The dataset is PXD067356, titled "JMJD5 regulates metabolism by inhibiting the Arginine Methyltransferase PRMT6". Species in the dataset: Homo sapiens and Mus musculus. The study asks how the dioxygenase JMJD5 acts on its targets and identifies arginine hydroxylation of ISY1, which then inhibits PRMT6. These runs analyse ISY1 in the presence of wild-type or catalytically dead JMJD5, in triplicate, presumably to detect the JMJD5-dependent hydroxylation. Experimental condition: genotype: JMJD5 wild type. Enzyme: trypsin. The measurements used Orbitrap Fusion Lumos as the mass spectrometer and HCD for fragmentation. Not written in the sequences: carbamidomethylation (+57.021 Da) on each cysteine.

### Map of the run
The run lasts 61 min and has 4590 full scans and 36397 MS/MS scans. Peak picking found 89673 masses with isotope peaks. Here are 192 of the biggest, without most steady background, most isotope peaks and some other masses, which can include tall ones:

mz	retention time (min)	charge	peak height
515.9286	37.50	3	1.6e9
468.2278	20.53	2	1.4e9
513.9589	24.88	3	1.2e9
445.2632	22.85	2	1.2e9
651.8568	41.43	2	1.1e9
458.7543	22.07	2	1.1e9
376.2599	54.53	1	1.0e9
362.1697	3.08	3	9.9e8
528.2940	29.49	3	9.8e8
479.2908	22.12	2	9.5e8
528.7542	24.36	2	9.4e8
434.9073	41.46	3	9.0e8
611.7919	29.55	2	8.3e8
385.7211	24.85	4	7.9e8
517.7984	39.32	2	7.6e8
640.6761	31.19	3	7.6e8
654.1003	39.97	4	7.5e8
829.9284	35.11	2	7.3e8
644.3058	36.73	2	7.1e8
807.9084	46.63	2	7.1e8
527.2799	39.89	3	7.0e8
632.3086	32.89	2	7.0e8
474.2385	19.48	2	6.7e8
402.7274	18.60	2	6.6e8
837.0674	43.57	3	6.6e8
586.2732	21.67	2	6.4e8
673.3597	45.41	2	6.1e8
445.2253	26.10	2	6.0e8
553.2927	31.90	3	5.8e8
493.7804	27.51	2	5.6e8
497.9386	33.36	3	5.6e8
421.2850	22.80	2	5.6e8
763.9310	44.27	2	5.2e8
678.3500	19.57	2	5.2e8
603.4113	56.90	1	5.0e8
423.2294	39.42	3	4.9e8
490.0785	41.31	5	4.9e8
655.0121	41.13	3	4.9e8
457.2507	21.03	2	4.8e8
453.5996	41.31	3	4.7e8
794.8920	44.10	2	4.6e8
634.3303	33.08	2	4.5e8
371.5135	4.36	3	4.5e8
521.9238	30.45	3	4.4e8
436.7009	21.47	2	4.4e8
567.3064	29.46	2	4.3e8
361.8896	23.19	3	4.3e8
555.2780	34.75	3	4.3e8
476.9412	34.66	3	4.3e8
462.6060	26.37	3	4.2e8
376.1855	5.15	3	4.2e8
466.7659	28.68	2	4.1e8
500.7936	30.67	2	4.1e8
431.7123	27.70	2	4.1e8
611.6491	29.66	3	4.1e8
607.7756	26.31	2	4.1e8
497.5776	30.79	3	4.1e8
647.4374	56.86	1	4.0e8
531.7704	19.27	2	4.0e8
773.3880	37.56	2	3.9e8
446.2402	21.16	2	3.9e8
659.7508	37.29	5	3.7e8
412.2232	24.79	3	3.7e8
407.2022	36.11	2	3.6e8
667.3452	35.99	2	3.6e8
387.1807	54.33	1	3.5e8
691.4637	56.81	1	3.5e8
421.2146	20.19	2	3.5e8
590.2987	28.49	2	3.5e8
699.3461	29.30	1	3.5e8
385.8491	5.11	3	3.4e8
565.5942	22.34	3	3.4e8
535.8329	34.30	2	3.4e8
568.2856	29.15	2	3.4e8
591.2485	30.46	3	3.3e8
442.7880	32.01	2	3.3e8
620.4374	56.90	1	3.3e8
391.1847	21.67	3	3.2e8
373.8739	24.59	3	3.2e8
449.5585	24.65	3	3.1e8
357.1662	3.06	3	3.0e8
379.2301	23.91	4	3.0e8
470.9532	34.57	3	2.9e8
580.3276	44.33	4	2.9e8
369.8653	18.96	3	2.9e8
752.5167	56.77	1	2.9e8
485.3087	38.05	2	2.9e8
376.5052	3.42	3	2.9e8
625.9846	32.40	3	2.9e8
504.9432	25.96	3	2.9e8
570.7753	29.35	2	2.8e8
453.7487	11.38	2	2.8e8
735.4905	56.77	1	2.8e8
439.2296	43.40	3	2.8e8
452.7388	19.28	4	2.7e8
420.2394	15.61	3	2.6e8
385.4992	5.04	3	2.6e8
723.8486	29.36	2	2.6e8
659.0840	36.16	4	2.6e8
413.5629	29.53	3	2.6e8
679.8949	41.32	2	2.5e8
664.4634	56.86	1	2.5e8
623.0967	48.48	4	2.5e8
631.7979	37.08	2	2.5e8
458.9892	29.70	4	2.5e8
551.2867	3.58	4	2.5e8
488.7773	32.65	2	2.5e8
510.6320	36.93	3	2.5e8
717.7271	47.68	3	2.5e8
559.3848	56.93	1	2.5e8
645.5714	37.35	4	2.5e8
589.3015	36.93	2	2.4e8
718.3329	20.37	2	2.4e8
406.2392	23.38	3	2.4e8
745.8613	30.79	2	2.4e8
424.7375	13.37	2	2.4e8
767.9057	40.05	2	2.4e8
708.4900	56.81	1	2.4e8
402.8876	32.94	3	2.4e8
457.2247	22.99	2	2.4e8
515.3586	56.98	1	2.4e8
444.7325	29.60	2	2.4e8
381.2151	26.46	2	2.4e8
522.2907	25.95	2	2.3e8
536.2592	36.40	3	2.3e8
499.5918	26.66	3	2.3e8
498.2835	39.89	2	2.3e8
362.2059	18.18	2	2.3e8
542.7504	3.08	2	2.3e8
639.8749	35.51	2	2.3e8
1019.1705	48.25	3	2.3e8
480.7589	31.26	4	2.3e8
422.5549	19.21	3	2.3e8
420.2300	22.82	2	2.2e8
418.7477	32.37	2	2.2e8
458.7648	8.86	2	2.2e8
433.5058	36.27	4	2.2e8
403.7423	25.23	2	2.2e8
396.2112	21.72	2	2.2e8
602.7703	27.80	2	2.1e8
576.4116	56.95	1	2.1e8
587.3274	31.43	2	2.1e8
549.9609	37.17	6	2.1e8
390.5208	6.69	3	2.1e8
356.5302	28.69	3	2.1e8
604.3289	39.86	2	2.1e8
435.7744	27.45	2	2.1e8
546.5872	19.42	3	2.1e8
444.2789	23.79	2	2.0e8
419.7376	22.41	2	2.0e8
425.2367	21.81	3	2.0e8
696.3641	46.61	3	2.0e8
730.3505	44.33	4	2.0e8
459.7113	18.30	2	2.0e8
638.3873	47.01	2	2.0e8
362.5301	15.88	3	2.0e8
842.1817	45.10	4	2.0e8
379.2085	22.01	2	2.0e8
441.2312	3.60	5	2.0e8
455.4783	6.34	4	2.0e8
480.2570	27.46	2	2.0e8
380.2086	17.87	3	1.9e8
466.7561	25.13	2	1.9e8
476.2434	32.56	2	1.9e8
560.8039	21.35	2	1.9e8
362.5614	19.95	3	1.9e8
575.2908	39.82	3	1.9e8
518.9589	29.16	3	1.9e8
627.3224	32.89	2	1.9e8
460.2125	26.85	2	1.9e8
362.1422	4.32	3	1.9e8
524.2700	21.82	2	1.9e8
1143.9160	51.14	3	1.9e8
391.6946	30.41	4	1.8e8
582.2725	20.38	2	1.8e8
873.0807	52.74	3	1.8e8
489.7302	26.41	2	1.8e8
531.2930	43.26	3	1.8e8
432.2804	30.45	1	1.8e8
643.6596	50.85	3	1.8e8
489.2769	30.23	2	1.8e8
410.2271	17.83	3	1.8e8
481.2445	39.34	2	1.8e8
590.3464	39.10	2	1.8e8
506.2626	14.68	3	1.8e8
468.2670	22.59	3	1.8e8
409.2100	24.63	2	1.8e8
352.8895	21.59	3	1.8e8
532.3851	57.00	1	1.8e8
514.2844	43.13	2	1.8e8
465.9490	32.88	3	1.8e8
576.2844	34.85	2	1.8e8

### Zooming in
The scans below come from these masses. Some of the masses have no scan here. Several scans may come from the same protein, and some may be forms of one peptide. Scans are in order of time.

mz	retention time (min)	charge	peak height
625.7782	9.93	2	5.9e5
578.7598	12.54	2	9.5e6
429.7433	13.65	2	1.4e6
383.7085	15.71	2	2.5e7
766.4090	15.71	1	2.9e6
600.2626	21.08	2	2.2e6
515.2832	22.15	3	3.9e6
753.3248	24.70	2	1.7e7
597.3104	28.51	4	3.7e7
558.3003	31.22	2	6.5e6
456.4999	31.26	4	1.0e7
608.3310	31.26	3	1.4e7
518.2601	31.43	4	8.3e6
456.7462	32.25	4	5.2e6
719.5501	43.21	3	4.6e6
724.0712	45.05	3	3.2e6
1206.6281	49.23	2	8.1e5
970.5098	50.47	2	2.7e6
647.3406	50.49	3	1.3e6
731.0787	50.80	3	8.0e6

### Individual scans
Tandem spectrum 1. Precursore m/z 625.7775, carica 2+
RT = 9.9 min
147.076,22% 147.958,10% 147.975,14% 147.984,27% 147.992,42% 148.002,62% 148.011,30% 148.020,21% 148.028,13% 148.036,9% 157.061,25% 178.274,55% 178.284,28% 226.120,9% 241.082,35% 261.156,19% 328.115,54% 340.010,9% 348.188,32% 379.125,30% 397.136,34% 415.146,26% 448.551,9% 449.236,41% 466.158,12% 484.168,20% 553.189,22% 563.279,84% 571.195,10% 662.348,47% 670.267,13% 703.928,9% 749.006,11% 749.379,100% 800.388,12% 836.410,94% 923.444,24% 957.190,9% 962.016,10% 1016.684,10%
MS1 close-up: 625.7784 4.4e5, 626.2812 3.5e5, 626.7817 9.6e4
Candidate sequences:
1. [Gln->pyro-Glu]-QESSSSVNTSNK	very high
From: Tyrosine-protein phosphatase non-receptor type 13 (PTPN13, Q12923)
Labelled peaks: 261.156: y(2)+ | 348.188: y(3)+ | 449.236: y(4)+ | 563.279: y(5)+ | 662.348: y(6)+ | 749.379: y(7)+ | 836.410: y(8)+ | 923.444: y(9)+ | 241.082: b(2)+ | 328.115: b(3)+ | 415.146: b(4)+ | 397.136: b(4)-H2O+ | 484.168: b(5)-H2O+ | 571.195: b(6)-H2O+ | 670.267: b(7)-H2O+

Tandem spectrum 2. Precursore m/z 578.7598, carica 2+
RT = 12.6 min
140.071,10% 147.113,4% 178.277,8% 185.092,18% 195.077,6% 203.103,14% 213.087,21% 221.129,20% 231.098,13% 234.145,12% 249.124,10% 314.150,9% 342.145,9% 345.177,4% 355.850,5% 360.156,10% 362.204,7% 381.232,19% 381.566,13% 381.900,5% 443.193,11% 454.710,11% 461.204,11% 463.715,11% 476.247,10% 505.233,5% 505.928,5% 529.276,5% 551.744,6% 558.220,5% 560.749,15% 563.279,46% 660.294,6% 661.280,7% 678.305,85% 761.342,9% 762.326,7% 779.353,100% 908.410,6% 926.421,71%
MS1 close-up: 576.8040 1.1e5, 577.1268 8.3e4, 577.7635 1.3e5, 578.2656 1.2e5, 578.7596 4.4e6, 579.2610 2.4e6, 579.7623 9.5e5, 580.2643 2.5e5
Candidate sequences:
1. ETFTDSNQSK	very high
From: Tyrosine-protein phosphatase non-receptor type 13 (PTPN13, Q12923)
Labelled peaks: 147.113: y(1)+ | 234.145: y(2)+ | 362.204: y(3)+ | 476.247: y(4)+ | 563.279: y(5)+ | 678.305: y(6)+ | 779.353: y(7)+ | 926.421: y(8)+ | 463.715: y(8)++ | 231.098: b(2)+ | 345.177: y(3)-NH3+ | 660.294: y(6)-H2O+ | 661.280: y(6)-NH3+ | 761.342: y(7)-H2O+ | 762.326: y(7)-NH3+ | 908.410: y(8)-H2O+ | 454.710: y(8)-H2O++ | 505.233: y(9)-H2O++ | 213.087: b(2)-H2O+ | 360.156: b(3)-H2O+ | 461.204: b(4)-H2O+ | 203.103: a(2)+ | 221.129: internal TF-CO | 249.124: internal TF

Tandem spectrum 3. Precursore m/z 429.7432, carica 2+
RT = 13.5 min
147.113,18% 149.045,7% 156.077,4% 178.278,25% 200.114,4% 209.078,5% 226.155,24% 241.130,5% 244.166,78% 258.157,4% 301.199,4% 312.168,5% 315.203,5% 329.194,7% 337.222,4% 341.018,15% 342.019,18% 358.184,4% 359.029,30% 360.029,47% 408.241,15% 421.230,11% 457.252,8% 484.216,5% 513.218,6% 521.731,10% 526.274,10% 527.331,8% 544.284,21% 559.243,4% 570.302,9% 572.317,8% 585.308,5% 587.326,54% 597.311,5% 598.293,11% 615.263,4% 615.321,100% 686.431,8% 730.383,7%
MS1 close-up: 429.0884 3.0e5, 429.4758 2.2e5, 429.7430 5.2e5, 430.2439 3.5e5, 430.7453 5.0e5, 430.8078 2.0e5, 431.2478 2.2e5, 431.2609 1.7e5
Candidate sequences:
1. [Carbamyl]-RSAVSAPK	moderate
From: Tyrosine-protein phosphatase non-receptor type 13 (PTPN13, Q12923), if the peptide is right
Labelled peaks: 147.113: y(1)+ | 244.166: y(2)+ | 315.203: y(3)+ | 200.114: b(1)+ | 358.184: b(3)+ | 457.252: b(4)+ | 544.284: b(5)+ | 615.321: b(6)+ | 226.155: y(2)-H2O+ | 526.274: b(5)-H2O+ | 597.311: b(6)-H2O+ | 598.293: b(6)-NH3+ | 587.326: a(6)+ | 421.230: precursor-NH3++

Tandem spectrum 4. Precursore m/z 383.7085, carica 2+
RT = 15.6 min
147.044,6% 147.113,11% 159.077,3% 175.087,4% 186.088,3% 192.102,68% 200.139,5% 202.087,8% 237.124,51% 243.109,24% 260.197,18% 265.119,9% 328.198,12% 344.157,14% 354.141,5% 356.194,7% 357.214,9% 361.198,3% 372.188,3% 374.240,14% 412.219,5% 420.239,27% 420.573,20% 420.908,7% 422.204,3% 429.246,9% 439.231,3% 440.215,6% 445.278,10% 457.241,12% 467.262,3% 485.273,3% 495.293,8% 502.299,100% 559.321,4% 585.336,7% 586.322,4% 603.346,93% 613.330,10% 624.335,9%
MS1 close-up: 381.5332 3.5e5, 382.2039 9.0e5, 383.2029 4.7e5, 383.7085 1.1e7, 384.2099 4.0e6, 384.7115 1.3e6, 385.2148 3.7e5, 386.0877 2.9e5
Candidate sequences:
1. YTGANLK	very high
From: Tyrosine-protein phosphatase non-receptor type 13 (PTPN13, Q12923)
Labelled peaks: 147.113: y(1)+ | 260.197: y(2)+ | 374.240: y(3)+ | 445.278: y(4)+ | 502.299: y(5)+ | 603.346: y(6)+ | 265.119: b(2)+ | 357.214: y(3)-NH3+ | 485.273: y(5)-NH3+ | 585.336: y(6)-H2O+ | 586.322: y(6)-NH3+ | 237.124: a(2)+ | 159.077: internal TG | 186.088: internal AN | 243.109: internal GAN | 344.157: internal TGAN | 356.194: internal GANL

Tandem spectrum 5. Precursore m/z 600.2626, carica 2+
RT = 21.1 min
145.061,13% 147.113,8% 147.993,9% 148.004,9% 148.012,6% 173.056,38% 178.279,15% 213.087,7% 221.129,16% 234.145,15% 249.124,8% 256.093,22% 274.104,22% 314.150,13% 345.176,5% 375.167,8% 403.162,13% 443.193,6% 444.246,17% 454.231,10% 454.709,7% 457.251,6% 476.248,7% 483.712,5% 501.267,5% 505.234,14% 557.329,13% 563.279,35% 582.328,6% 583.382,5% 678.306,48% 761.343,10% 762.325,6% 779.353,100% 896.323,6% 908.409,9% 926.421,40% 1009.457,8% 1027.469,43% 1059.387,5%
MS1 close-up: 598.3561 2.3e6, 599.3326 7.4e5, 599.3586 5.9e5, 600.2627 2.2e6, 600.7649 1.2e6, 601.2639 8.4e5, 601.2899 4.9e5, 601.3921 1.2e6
Against scan 2, the neutral mass is about 43.01 Da heavier. Recurring here: scan 2's y(1)+, y(2)+, y(4)+, y(5)+, y(6)+, y(7)+ and y(8)+. Shifted by that mass: scan 2's b(2)+ to 274.104.
Candidate sequences:
1. [Carbamyl]-ETFTDSNQSK	high
From: Tyrosine-protein phosphatase non-receptor type 13 (PTPN13, Q12923)
Labelled peaks: 147.113: y(1)+ | 234.145: y(2)+ | 476.248: y(4)+ | 563.279: y(5)+ | 678.306: y(6)+ | 779.353: y(7)+ | 926.421: y(8)+ | 1027.469: y(9)+ | 173.056: b(1)+ | 274.104: b(2)+ | 345.176: y(3)-NH3+ | 761.343: y(7)-H2O+ | 762.325: y(7)-NH3+ | 908.409: y(8)-H2O+ | 454.709: y(8)-H2O++ | 1009.457: y(9)-H2O+ | 505.234: y(9)-H2O++ | 256.093: b(2)-H2O+ | 403.162: b(3)-H2O+ | 145.061: a(1)+ | 221.129: internal TF-CO | 249.124: internal TF

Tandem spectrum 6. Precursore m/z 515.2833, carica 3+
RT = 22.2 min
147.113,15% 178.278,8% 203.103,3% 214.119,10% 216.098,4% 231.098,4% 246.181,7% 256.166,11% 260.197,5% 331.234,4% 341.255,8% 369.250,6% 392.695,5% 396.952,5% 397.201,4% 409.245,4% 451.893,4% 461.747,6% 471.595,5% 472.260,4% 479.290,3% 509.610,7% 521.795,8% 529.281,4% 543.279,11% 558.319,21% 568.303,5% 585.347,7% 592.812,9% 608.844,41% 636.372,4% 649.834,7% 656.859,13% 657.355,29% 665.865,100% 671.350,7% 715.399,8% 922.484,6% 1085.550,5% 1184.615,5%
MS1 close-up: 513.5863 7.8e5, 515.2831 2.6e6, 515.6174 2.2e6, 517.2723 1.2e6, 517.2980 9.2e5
Candidate sequences:
1. GGVNTSVRHGGIYVK	very high
From: Tyrosine-protein phosphatase non-receptor type 13 (PTPN13, Q12923)
Labelled peaks: 147.113: y(1)+ | 246.181: y(2)+ | 409.245: y(3)+ | 636.372: y(6)+ | 558.319: y(10)++ | 608.844: y(11)++ | 665.865: y(12)++ | 715.399: y(13)++ | 214.119: b(3)+ | 568.303: b(12)++ | 649.834: b(13)++ | 656.859: y(12)-H2O++ | 657.355: y(12)-NH3++ | 509.610: precursor-NH3+++ | 216.098: internal NT

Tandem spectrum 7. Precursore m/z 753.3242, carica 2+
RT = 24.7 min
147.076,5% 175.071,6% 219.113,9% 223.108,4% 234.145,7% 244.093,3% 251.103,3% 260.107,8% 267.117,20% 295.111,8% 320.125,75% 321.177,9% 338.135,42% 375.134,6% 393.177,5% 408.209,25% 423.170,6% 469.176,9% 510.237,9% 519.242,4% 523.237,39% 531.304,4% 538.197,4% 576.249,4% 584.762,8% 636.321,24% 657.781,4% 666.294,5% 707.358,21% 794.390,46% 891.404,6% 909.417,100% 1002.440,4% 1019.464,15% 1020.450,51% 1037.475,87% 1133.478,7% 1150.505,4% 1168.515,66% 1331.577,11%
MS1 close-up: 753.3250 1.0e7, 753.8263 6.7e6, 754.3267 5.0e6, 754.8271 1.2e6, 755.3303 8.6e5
Candidate sequences:
1. SSYMQDSAIDSSSK	very high
From: Tyrosine-protein phosphatase non-receptor type 13 (PTPN13, Q12923)
Labelled peaks: 234.145: y(2)+ | 321.177: y(3)+ | 408.209: y(4)+ | 523.237: y(5)+ | 636.321: y(6)+ | 707.358: y(7)+ | 794.390: y(8)+ | 909.417: y(9)+ | 1037.475: y(10)+ | 519.242: y(10)++ | 1168.515: y(11)+ | 584.762: y(11)++ | 1331.577: y(12)+ | 666.294: y(12)++ | 175.071: b(2)+ | 338.135: b(3)+ | 469.176: b(4)+ | 891.404: y(9)-H2O+ | 1019.464: y(10)-H2O+ | 1020.450: y(10)-NH3+ | 510.237: y(10)-H2O++ | 1150.505: y(11)-H2O+ | 576.249: y(11)-NH3++ | 657.781: y(12)-NH3++ | 320.125: b(3)-H2O+ | 147.076: a(2)+ | 223.108: internal SY-CO | 244.093: internal QD | 251.103: internal SY | 260.107: internal MQ | 267.117: internal YM-CO | 295.111: internal YM | 375.134: internal MQD | 423.170: internal YMQ | 538.197: internal YMQD

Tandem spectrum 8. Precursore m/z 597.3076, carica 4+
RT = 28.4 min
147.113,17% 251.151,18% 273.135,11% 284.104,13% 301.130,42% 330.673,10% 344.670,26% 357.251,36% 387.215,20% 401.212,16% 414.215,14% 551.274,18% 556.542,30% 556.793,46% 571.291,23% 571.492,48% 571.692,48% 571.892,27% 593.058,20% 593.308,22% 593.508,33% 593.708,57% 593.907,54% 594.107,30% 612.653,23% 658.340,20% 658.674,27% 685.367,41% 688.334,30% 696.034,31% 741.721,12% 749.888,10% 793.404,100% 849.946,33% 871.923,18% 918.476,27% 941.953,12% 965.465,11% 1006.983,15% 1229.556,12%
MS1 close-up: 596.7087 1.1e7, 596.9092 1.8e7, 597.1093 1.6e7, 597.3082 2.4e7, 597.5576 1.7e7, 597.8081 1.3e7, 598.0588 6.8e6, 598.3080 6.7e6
Candidate sequences:
1. YHIHHISEPTRQENWTPLK	very high
From: Tyrosine-protein phosphatase non-receptor type 13 (PTPN13, Q12923)
Labelled peaks: 147.113: y(1)+ | 357.251: y(3)+ | 685.367: y(11)++ | 749.888: y(12)++ | 793.404: y(13)++ | 849.946: y(14)++ | 918.476: y(15)++ | 612.653: y(15)+++ | 658.340: y(16)+++ | 696.034: y(17)+++ | 741.721: y(18)+++ | 556.542: y(18)++++ | 301.130: b(2)+ | 414.215: b(3)+ | 551.274: b(4)+ | 688.334: b(5)+ | 344.670: b(5)++ | 401.212: b(6)++ | 871.923: b(14)++ | 1006.983: b(16)-NH3++ | 273.135: a(2)+ | 251.151: internal HI | 556.793: y(18)++++ 13C | 658.674: y(16)+++ 13C

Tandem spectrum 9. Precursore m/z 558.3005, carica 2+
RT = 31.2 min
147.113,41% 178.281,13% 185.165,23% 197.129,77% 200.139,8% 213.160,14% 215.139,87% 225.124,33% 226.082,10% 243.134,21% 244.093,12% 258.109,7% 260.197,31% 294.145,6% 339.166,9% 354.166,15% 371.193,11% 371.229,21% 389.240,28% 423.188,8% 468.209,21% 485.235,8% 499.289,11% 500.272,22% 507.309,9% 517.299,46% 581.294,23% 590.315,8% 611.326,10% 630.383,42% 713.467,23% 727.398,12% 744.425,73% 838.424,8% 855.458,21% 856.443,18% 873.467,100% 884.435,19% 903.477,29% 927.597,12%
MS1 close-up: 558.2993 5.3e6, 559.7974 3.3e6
Candidate sequences:
1. ELENLQELK	very high
From: Tyrosine-protein phosphatase non-receptor type 13 (PTPN13, Q12923)
Labelled peaks: 147.113: y(1)+ | 260.197: y(2)+ | 389.240: y(3)+ | 517.299: y(4)+ | 630.383: y(5)+ | 744.425: y(6)+ | 873.467: y(7)+ | 243.134: b(2)+ | 371.229: y(3)-H2O+ | 499.289: y(4)-H2O+ | 500.272: y(4)-NH3+ | 727.398: y(6)-NH3+ | 855.458: y(7)-H2O+ | 856.443: y(7)-NH3+ | 225.124: b(2)-H2O+ | 354.166: b(3)-H2O+ | 468.209: b(4)-H2O+ | 581.294: b(5)-H2O+ | 215.139: a(2)+ | 226.082: internal EN-H2O | 244.093: internal EN | 258.109: internal QE | 371.193: internal LQE | 485.235: internal ENLQ

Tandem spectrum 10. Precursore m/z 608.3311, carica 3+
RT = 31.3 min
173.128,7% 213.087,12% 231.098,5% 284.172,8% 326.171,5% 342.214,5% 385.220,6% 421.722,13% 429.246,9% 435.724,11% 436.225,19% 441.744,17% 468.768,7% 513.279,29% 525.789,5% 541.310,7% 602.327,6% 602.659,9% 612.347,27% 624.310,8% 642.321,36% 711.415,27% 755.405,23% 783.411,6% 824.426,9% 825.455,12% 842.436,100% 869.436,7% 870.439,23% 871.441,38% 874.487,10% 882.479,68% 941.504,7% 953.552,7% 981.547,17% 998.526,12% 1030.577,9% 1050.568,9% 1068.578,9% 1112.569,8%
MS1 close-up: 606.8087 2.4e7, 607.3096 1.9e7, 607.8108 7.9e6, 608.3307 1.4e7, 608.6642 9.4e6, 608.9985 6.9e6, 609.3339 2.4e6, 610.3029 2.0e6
Candidate sequences:
1. GDRVLAVNGVSLEGATHK	very high
From: Tyrosine-protein phosphatase non-receptor type 13 (PTPN13, Q12923)
Labelled peaks: 284.172: y(2)+ | 385.220: y(3)+ | 513.279: y(5)+ | 642.321: y(6)+ | 755.405: y(7)+ | 842.436: y(8)+ | 421.722: y(8)++ | 941.504: y(9)+ | 998.526: y(10)+ | 1112.569: y(11)+ | 541.310: b(5)+ | 612.347: b(6)+ | 711.415: b(7)+ | 825.455: b(8)+ | 882.479: b(9)+ | 441.744: b(9)++ | 981.547: b(10)+ | 1068.578: b(11)+ | 624.310: y(6)-H2O+ | 824.426: y(8)-H2O+ | 1050.568: b(11)-H2O+ | 525.789: b(11)-H2O++ | 953.552: a(10)+ | 602.327: precursor-H2O+++ | 602.659: precursor-NH3+++

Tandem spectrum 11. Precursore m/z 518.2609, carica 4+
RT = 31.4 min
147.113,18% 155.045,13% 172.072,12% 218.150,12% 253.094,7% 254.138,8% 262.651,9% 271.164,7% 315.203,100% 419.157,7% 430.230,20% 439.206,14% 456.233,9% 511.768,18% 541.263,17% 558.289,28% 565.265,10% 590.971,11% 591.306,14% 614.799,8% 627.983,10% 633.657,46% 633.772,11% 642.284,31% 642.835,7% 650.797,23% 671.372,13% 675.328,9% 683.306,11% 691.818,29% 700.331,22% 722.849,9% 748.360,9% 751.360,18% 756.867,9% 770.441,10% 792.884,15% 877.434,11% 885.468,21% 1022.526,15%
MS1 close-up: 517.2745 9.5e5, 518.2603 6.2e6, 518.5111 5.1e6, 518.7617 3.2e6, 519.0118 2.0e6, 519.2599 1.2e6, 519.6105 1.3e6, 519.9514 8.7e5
Candidate sequences:
1. GNQRIGCYVHDVIQDPAK	very high
From: Tyrosine-protein phosphatase non-receptor type 13 (PTPN13, Q12923)
Labelled peaks: 147.113: y(1)+ | 218.150: y(2)+ | 315.203: y(3)+ | 430.230: y(4)+ | 558.289: y(5)+ | 671.372: y(6)+ | 770.441: y(7)+ | 885.468: y(8)+ | 1022.526: y(9)+ | 511.768: y(9)++ | 642.835: y(11)++ | 722.849: y(12)++ | 751.360: y(13)++ | 590.971: y(15)+++ | 633.657: y(16)+++ | 172.072: b(2)+ | 456.233: b(4)+ | 650.797: b(11)++ | 700.331: b(12)++ | 756.867: b(13)++ | 541.263: y(5)-NH3+ | 877.434: y(15)-NH3++ | 155.045: b(2)-NH3+ | 439.206: b(4)-NH3+ | 642.284: b(11)-NH3++ | 691.818: b(12)-NH3++ | 748.360: b(13)-NH3++ | 253.094: internal HD | 591.306: y(15)+++ 13C

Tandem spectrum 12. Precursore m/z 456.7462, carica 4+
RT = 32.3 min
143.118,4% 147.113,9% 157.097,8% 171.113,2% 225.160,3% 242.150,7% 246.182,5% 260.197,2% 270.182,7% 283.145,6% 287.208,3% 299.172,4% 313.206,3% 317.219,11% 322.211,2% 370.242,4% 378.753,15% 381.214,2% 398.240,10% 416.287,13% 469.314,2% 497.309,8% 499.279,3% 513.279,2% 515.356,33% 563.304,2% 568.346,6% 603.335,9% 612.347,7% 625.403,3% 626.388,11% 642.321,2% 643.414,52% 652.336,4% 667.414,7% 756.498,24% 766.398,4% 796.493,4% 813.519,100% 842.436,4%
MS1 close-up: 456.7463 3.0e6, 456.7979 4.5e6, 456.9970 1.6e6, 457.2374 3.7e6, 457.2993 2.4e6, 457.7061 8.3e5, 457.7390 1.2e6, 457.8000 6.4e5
Against scan 10, the neutral mass is about 0.98 Da heavier. Recurring here: that scan's b(6)+, y(5)+, y(6)+ and y(8)+.
Candidate sequences:
1. GDRVLAVN[Deamidated]GVSLEGATHK	moderate
From: Tyrosine-protein phosphatase non-receptor type 13 (PTPN13, Q12923), if the peptide is right
Labelled peaks: 147.113: y(1)+ | 513.279: y(5)+ | 642.321: y(6)+ | 842.436: y(8)+ | 499.279: y(15)+++ | 612.347: b(6)+

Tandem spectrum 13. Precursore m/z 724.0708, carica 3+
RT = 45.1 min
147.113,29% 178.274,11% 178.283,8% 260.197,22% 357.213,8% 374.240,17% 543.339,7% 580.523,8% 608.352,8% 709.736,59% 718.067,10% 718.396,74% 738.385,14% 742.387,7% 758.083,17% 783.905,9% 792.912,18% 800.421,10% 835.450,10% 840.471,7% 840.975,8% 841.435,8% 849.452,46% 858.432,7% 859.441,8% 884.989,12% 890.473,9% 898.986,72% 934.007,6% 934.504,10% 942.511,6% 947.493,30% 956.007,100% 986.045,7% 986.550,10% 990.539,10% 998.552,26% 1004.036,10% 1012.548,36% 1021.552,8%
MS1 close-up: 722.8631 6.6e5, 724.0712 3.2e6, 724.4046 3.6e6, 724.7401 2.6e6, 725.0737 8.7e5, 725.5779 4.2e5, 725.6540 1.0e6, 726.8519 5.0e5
Candidate sequences: no confident match

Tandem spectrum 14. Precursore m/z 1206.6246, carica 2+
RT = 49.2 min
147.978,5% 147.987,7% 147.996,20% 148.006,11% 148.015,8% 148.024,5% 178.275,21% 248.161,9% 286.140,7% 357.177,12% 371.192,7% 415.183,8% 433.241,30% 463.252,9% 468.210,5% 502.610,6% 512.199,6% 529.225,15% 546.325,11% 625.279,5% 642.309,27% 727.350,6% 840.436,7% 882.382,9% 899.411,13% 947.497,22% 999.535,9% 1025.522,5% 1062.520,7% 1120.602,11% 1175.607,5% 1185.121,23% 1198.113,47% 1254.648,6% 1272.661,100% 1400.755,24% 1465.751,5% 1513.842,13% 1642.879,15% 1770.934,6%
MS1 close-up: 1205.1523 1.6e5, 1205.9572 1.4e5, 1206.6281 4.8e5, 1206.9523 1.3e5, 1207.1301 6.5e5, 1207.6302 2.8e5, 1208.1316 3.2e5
Candidate sequences:
1. [Carbamyl]-ELENLQELKPLDQCLIGQTK	high
From: Tyrosine-protein phosphatase non-receptor type 13 (PTPN13, Q12923)
Labelled peaks: 248.161: y(2)+ | 433.241: y(4)+ | 546.325: y(5)+ | 947.497: y(8)+ | 1062.520: y(9)+ | 1175.607: y(10)+ | 1272.661: y(11)+ | 1400.755: y(12)+ | 1513.842: y(13)+ | 1642.879: y(14)+ | 1770.934: y(15)+ | 999.535: y(17)++ | 1120.602: y(19)++ | 286.140: b(2)+ | 415.183: b(3)+ | 529.225: b(4)+ | 642.309: b(5)+ | 899.411: b(7)+ | 1465.751: b(12)+ | 1254.648: y(11)-H2O+ | 512.199: b(4)-NH3+ | 625.279: b(5)-NH3+ | 882.382: b(7)-NH3+ | 1198.113: precursor-NH3++ | 357.177: internal LEN | 371.192: internal LQE

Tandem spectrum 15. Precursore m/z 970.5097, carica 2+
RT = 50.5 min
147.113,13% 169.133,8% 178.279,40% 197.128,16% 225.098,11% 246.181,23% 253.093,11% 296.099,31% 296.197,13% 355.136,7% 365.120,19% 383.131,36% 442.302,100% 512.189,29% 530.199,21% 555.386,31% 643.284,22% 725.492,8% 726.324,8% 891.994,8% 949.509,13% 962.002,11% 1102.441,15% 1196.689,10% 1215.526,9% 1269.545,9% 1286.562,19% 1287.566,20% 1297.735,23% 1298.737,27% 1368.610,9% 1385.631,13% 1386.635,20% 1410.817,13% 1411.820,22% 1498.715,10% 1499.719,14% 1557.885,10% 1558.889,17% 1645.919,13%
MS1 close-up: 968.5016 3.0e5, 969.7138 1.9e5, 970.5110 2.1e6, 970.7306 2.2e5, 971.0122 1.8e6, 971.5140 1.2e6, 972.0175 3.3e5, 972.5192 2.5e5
Candidate sequences:
1. [Carbamyl]-DHSFLTNDELAVLPVVK	high
From: Tyrosine-protein phosphatase non-receptor type 13 (PTPN13, Q12923)
Labelled peaks: 147.113: y(1)+ | 246.181: y(2)+ | 442.302: y(4)+ | 555.386: y(5)+ | 725.492: y(7)+ | 1196.689: y(11)+ | 1297.735: y(12)+ | 1410.817: y(13)+ | 1557.885: y(14)+ | 296.099: b(2)+ | 383.131: b(3)+ | 530.199: b(4)+ | 643.284: b(5)+ | 1102.441: b(9)+ | 1215.526: b(10)+ | 1286.562: b(11)+ | 1385.631: b(12)+ | 1498.715: b(13)+ | 365.120: b(3)-H2O+ | 512.189: b(4)-H2O+ | 726.324: b(6)-H2O+ | 1269.545: b(11)-NH3+ | 1368.610: b(12)-NH3+ | 355.136: a(3)+ | 962.002: precursor-NH3++ | 169.133: internal PV-CO | 197.128: internal PV | 225.098: internal HS | 296.197: internal PVV | 1287.566: b(11)+ 13C | 1298.737: y(12)+ 13C | 1386.635: b(12)+ 13C | 1499.719: b(13)+ 13C | 1558.889: y(14)+ 13C

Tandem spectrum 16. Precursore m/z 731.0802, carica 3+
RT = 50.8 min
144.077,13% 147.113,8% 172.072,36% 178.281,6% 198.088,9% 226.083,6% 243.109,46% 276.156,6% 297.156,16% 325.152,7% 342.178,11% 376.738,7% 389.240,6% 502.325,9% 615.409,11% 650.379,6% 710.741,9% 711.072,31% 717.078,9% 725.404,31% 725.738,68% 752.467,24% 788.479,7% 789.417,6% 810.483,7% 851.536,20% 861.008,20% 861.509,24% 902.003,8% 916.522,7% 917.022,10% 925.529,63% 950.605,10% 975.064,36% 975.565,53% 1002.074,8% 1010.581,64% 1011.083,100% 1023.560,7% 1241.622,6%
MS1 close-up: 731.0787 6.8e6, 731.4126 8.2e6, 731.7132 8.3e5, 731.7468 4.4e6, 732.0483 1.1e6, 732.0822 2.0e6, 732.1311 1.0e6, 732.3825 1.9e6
Candidate sequences:
1. [Carbamyl]-QAVETLRNTGQVVHLLLEK	high
From: Tyrosine-protein phosphatase non-receptor type 13 (PTPN13, Q12923)
Labelled peaks: 147.113: y(1)+ | 276.156: y(2)+ | 389.240: y(3)+ | 502.325: y(4)+ | 615.409: y(5)+ | 752.467: y(6)+ | 376.738: y(6)++ | 851.536: y(7)+ | 950.605: y(8)+ | 810.483: y(14)++ | 861.008: y(15)++ | 925.529: y(16)++ | 975.064: y(17)++ | 650.379: y(17)+++ | 1010.581: y(18)++ | 172.072: b(1)+ | 243.109: b(2)+ | 342.178: b(3)+ | 1241.622: b(11)+ | 902.003: b(16)++ | 916.522: y(16)-H2O++ | 917.022: y(16)-NH3++ | 1002.074: y(18)-NH3++ | 226.083: b(2)-NH3+ | 325.152: b(3)-NH3+ | 144.077: a(1)+ | 725.404: precursor-NH3+++ | 725.738: precursor-NH3+++ 13C | 861.509: y(15)++ 13C | 975.565: y(17)++ 13C | 1011.083: y(18)++ 13C

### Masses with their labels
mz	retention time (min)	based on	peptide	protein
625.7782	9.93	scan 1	[Gln->pyro-Glu]-QESSSSVNTSNK	PTPN13
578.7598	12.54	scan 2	ETFTDSNQSK	PTPN13
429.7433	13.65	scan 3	[Carbamyl]-RSAVSAPK (uncertain)	PTPN13, if the peptide is right
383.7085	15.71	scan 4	YTGANLK	PTPN13
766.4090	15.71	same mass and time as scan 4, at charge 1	YTGANLK	PTPN13
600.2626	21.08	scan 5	[Carbamyl]-ETFTDSNQSK	PTPN13
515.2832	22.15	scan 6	GGVNTSVRHGGIYVK	PTPN13
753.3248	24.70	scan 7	SSYMQDSAIDSSSK	PTPN13
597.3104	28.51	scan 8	YHIHHISEPTRQENWTPLK	PTPN13
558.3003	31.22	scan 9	ELENLQELK	PTPN13
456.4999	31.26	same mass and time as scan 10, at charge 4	GDRVLAVNGVSLEGATHK	PTPN13
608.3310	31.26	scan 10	GDRVLAVNGVSLEGATHK	PTPN13
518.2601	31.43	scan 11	GNQRIGCYVHDVIQDPAK	PTPN13
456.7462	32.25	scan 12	GDRVLAVN[Deamidated]GVSLEGATHK (uncertain)	PTPN13, if the peptide is right
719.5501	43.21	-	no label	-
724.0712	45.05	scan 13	no label	-
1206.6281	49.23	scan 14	[Carbamyl]-ELENLQELKPLDQCLIGQTK	PTPN13
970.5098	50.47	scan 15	[Carbamyl]-DHSFLTNDELAVLPVVK	PTPN13
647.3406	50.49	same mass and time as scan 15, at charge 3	[Carbamyl]-DHSFLTNDELAVLPVVK	PTPN13
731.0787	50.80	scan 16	[Carbamyl]-QAVETLRNTGQVVHLLLEK	PTPN13

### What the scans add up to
- Scans 1, 2, 4, 5, 6, 7, 8, 9, 10, 11, 14, 15 and 16: 12 peptides of Tyrosine-protein phosphatase non-receptor type 13 (PTPN13, Q12923). These scans cover residues 1203-1216, 1294-1303, 1339-1350, 1384-1398, 1415-1451, 1753-1771, 1806-1823, 2169-2185, 2192-2198 and 2216-2235 of its 2485 residues. Scans 3 and 12 may belong here too.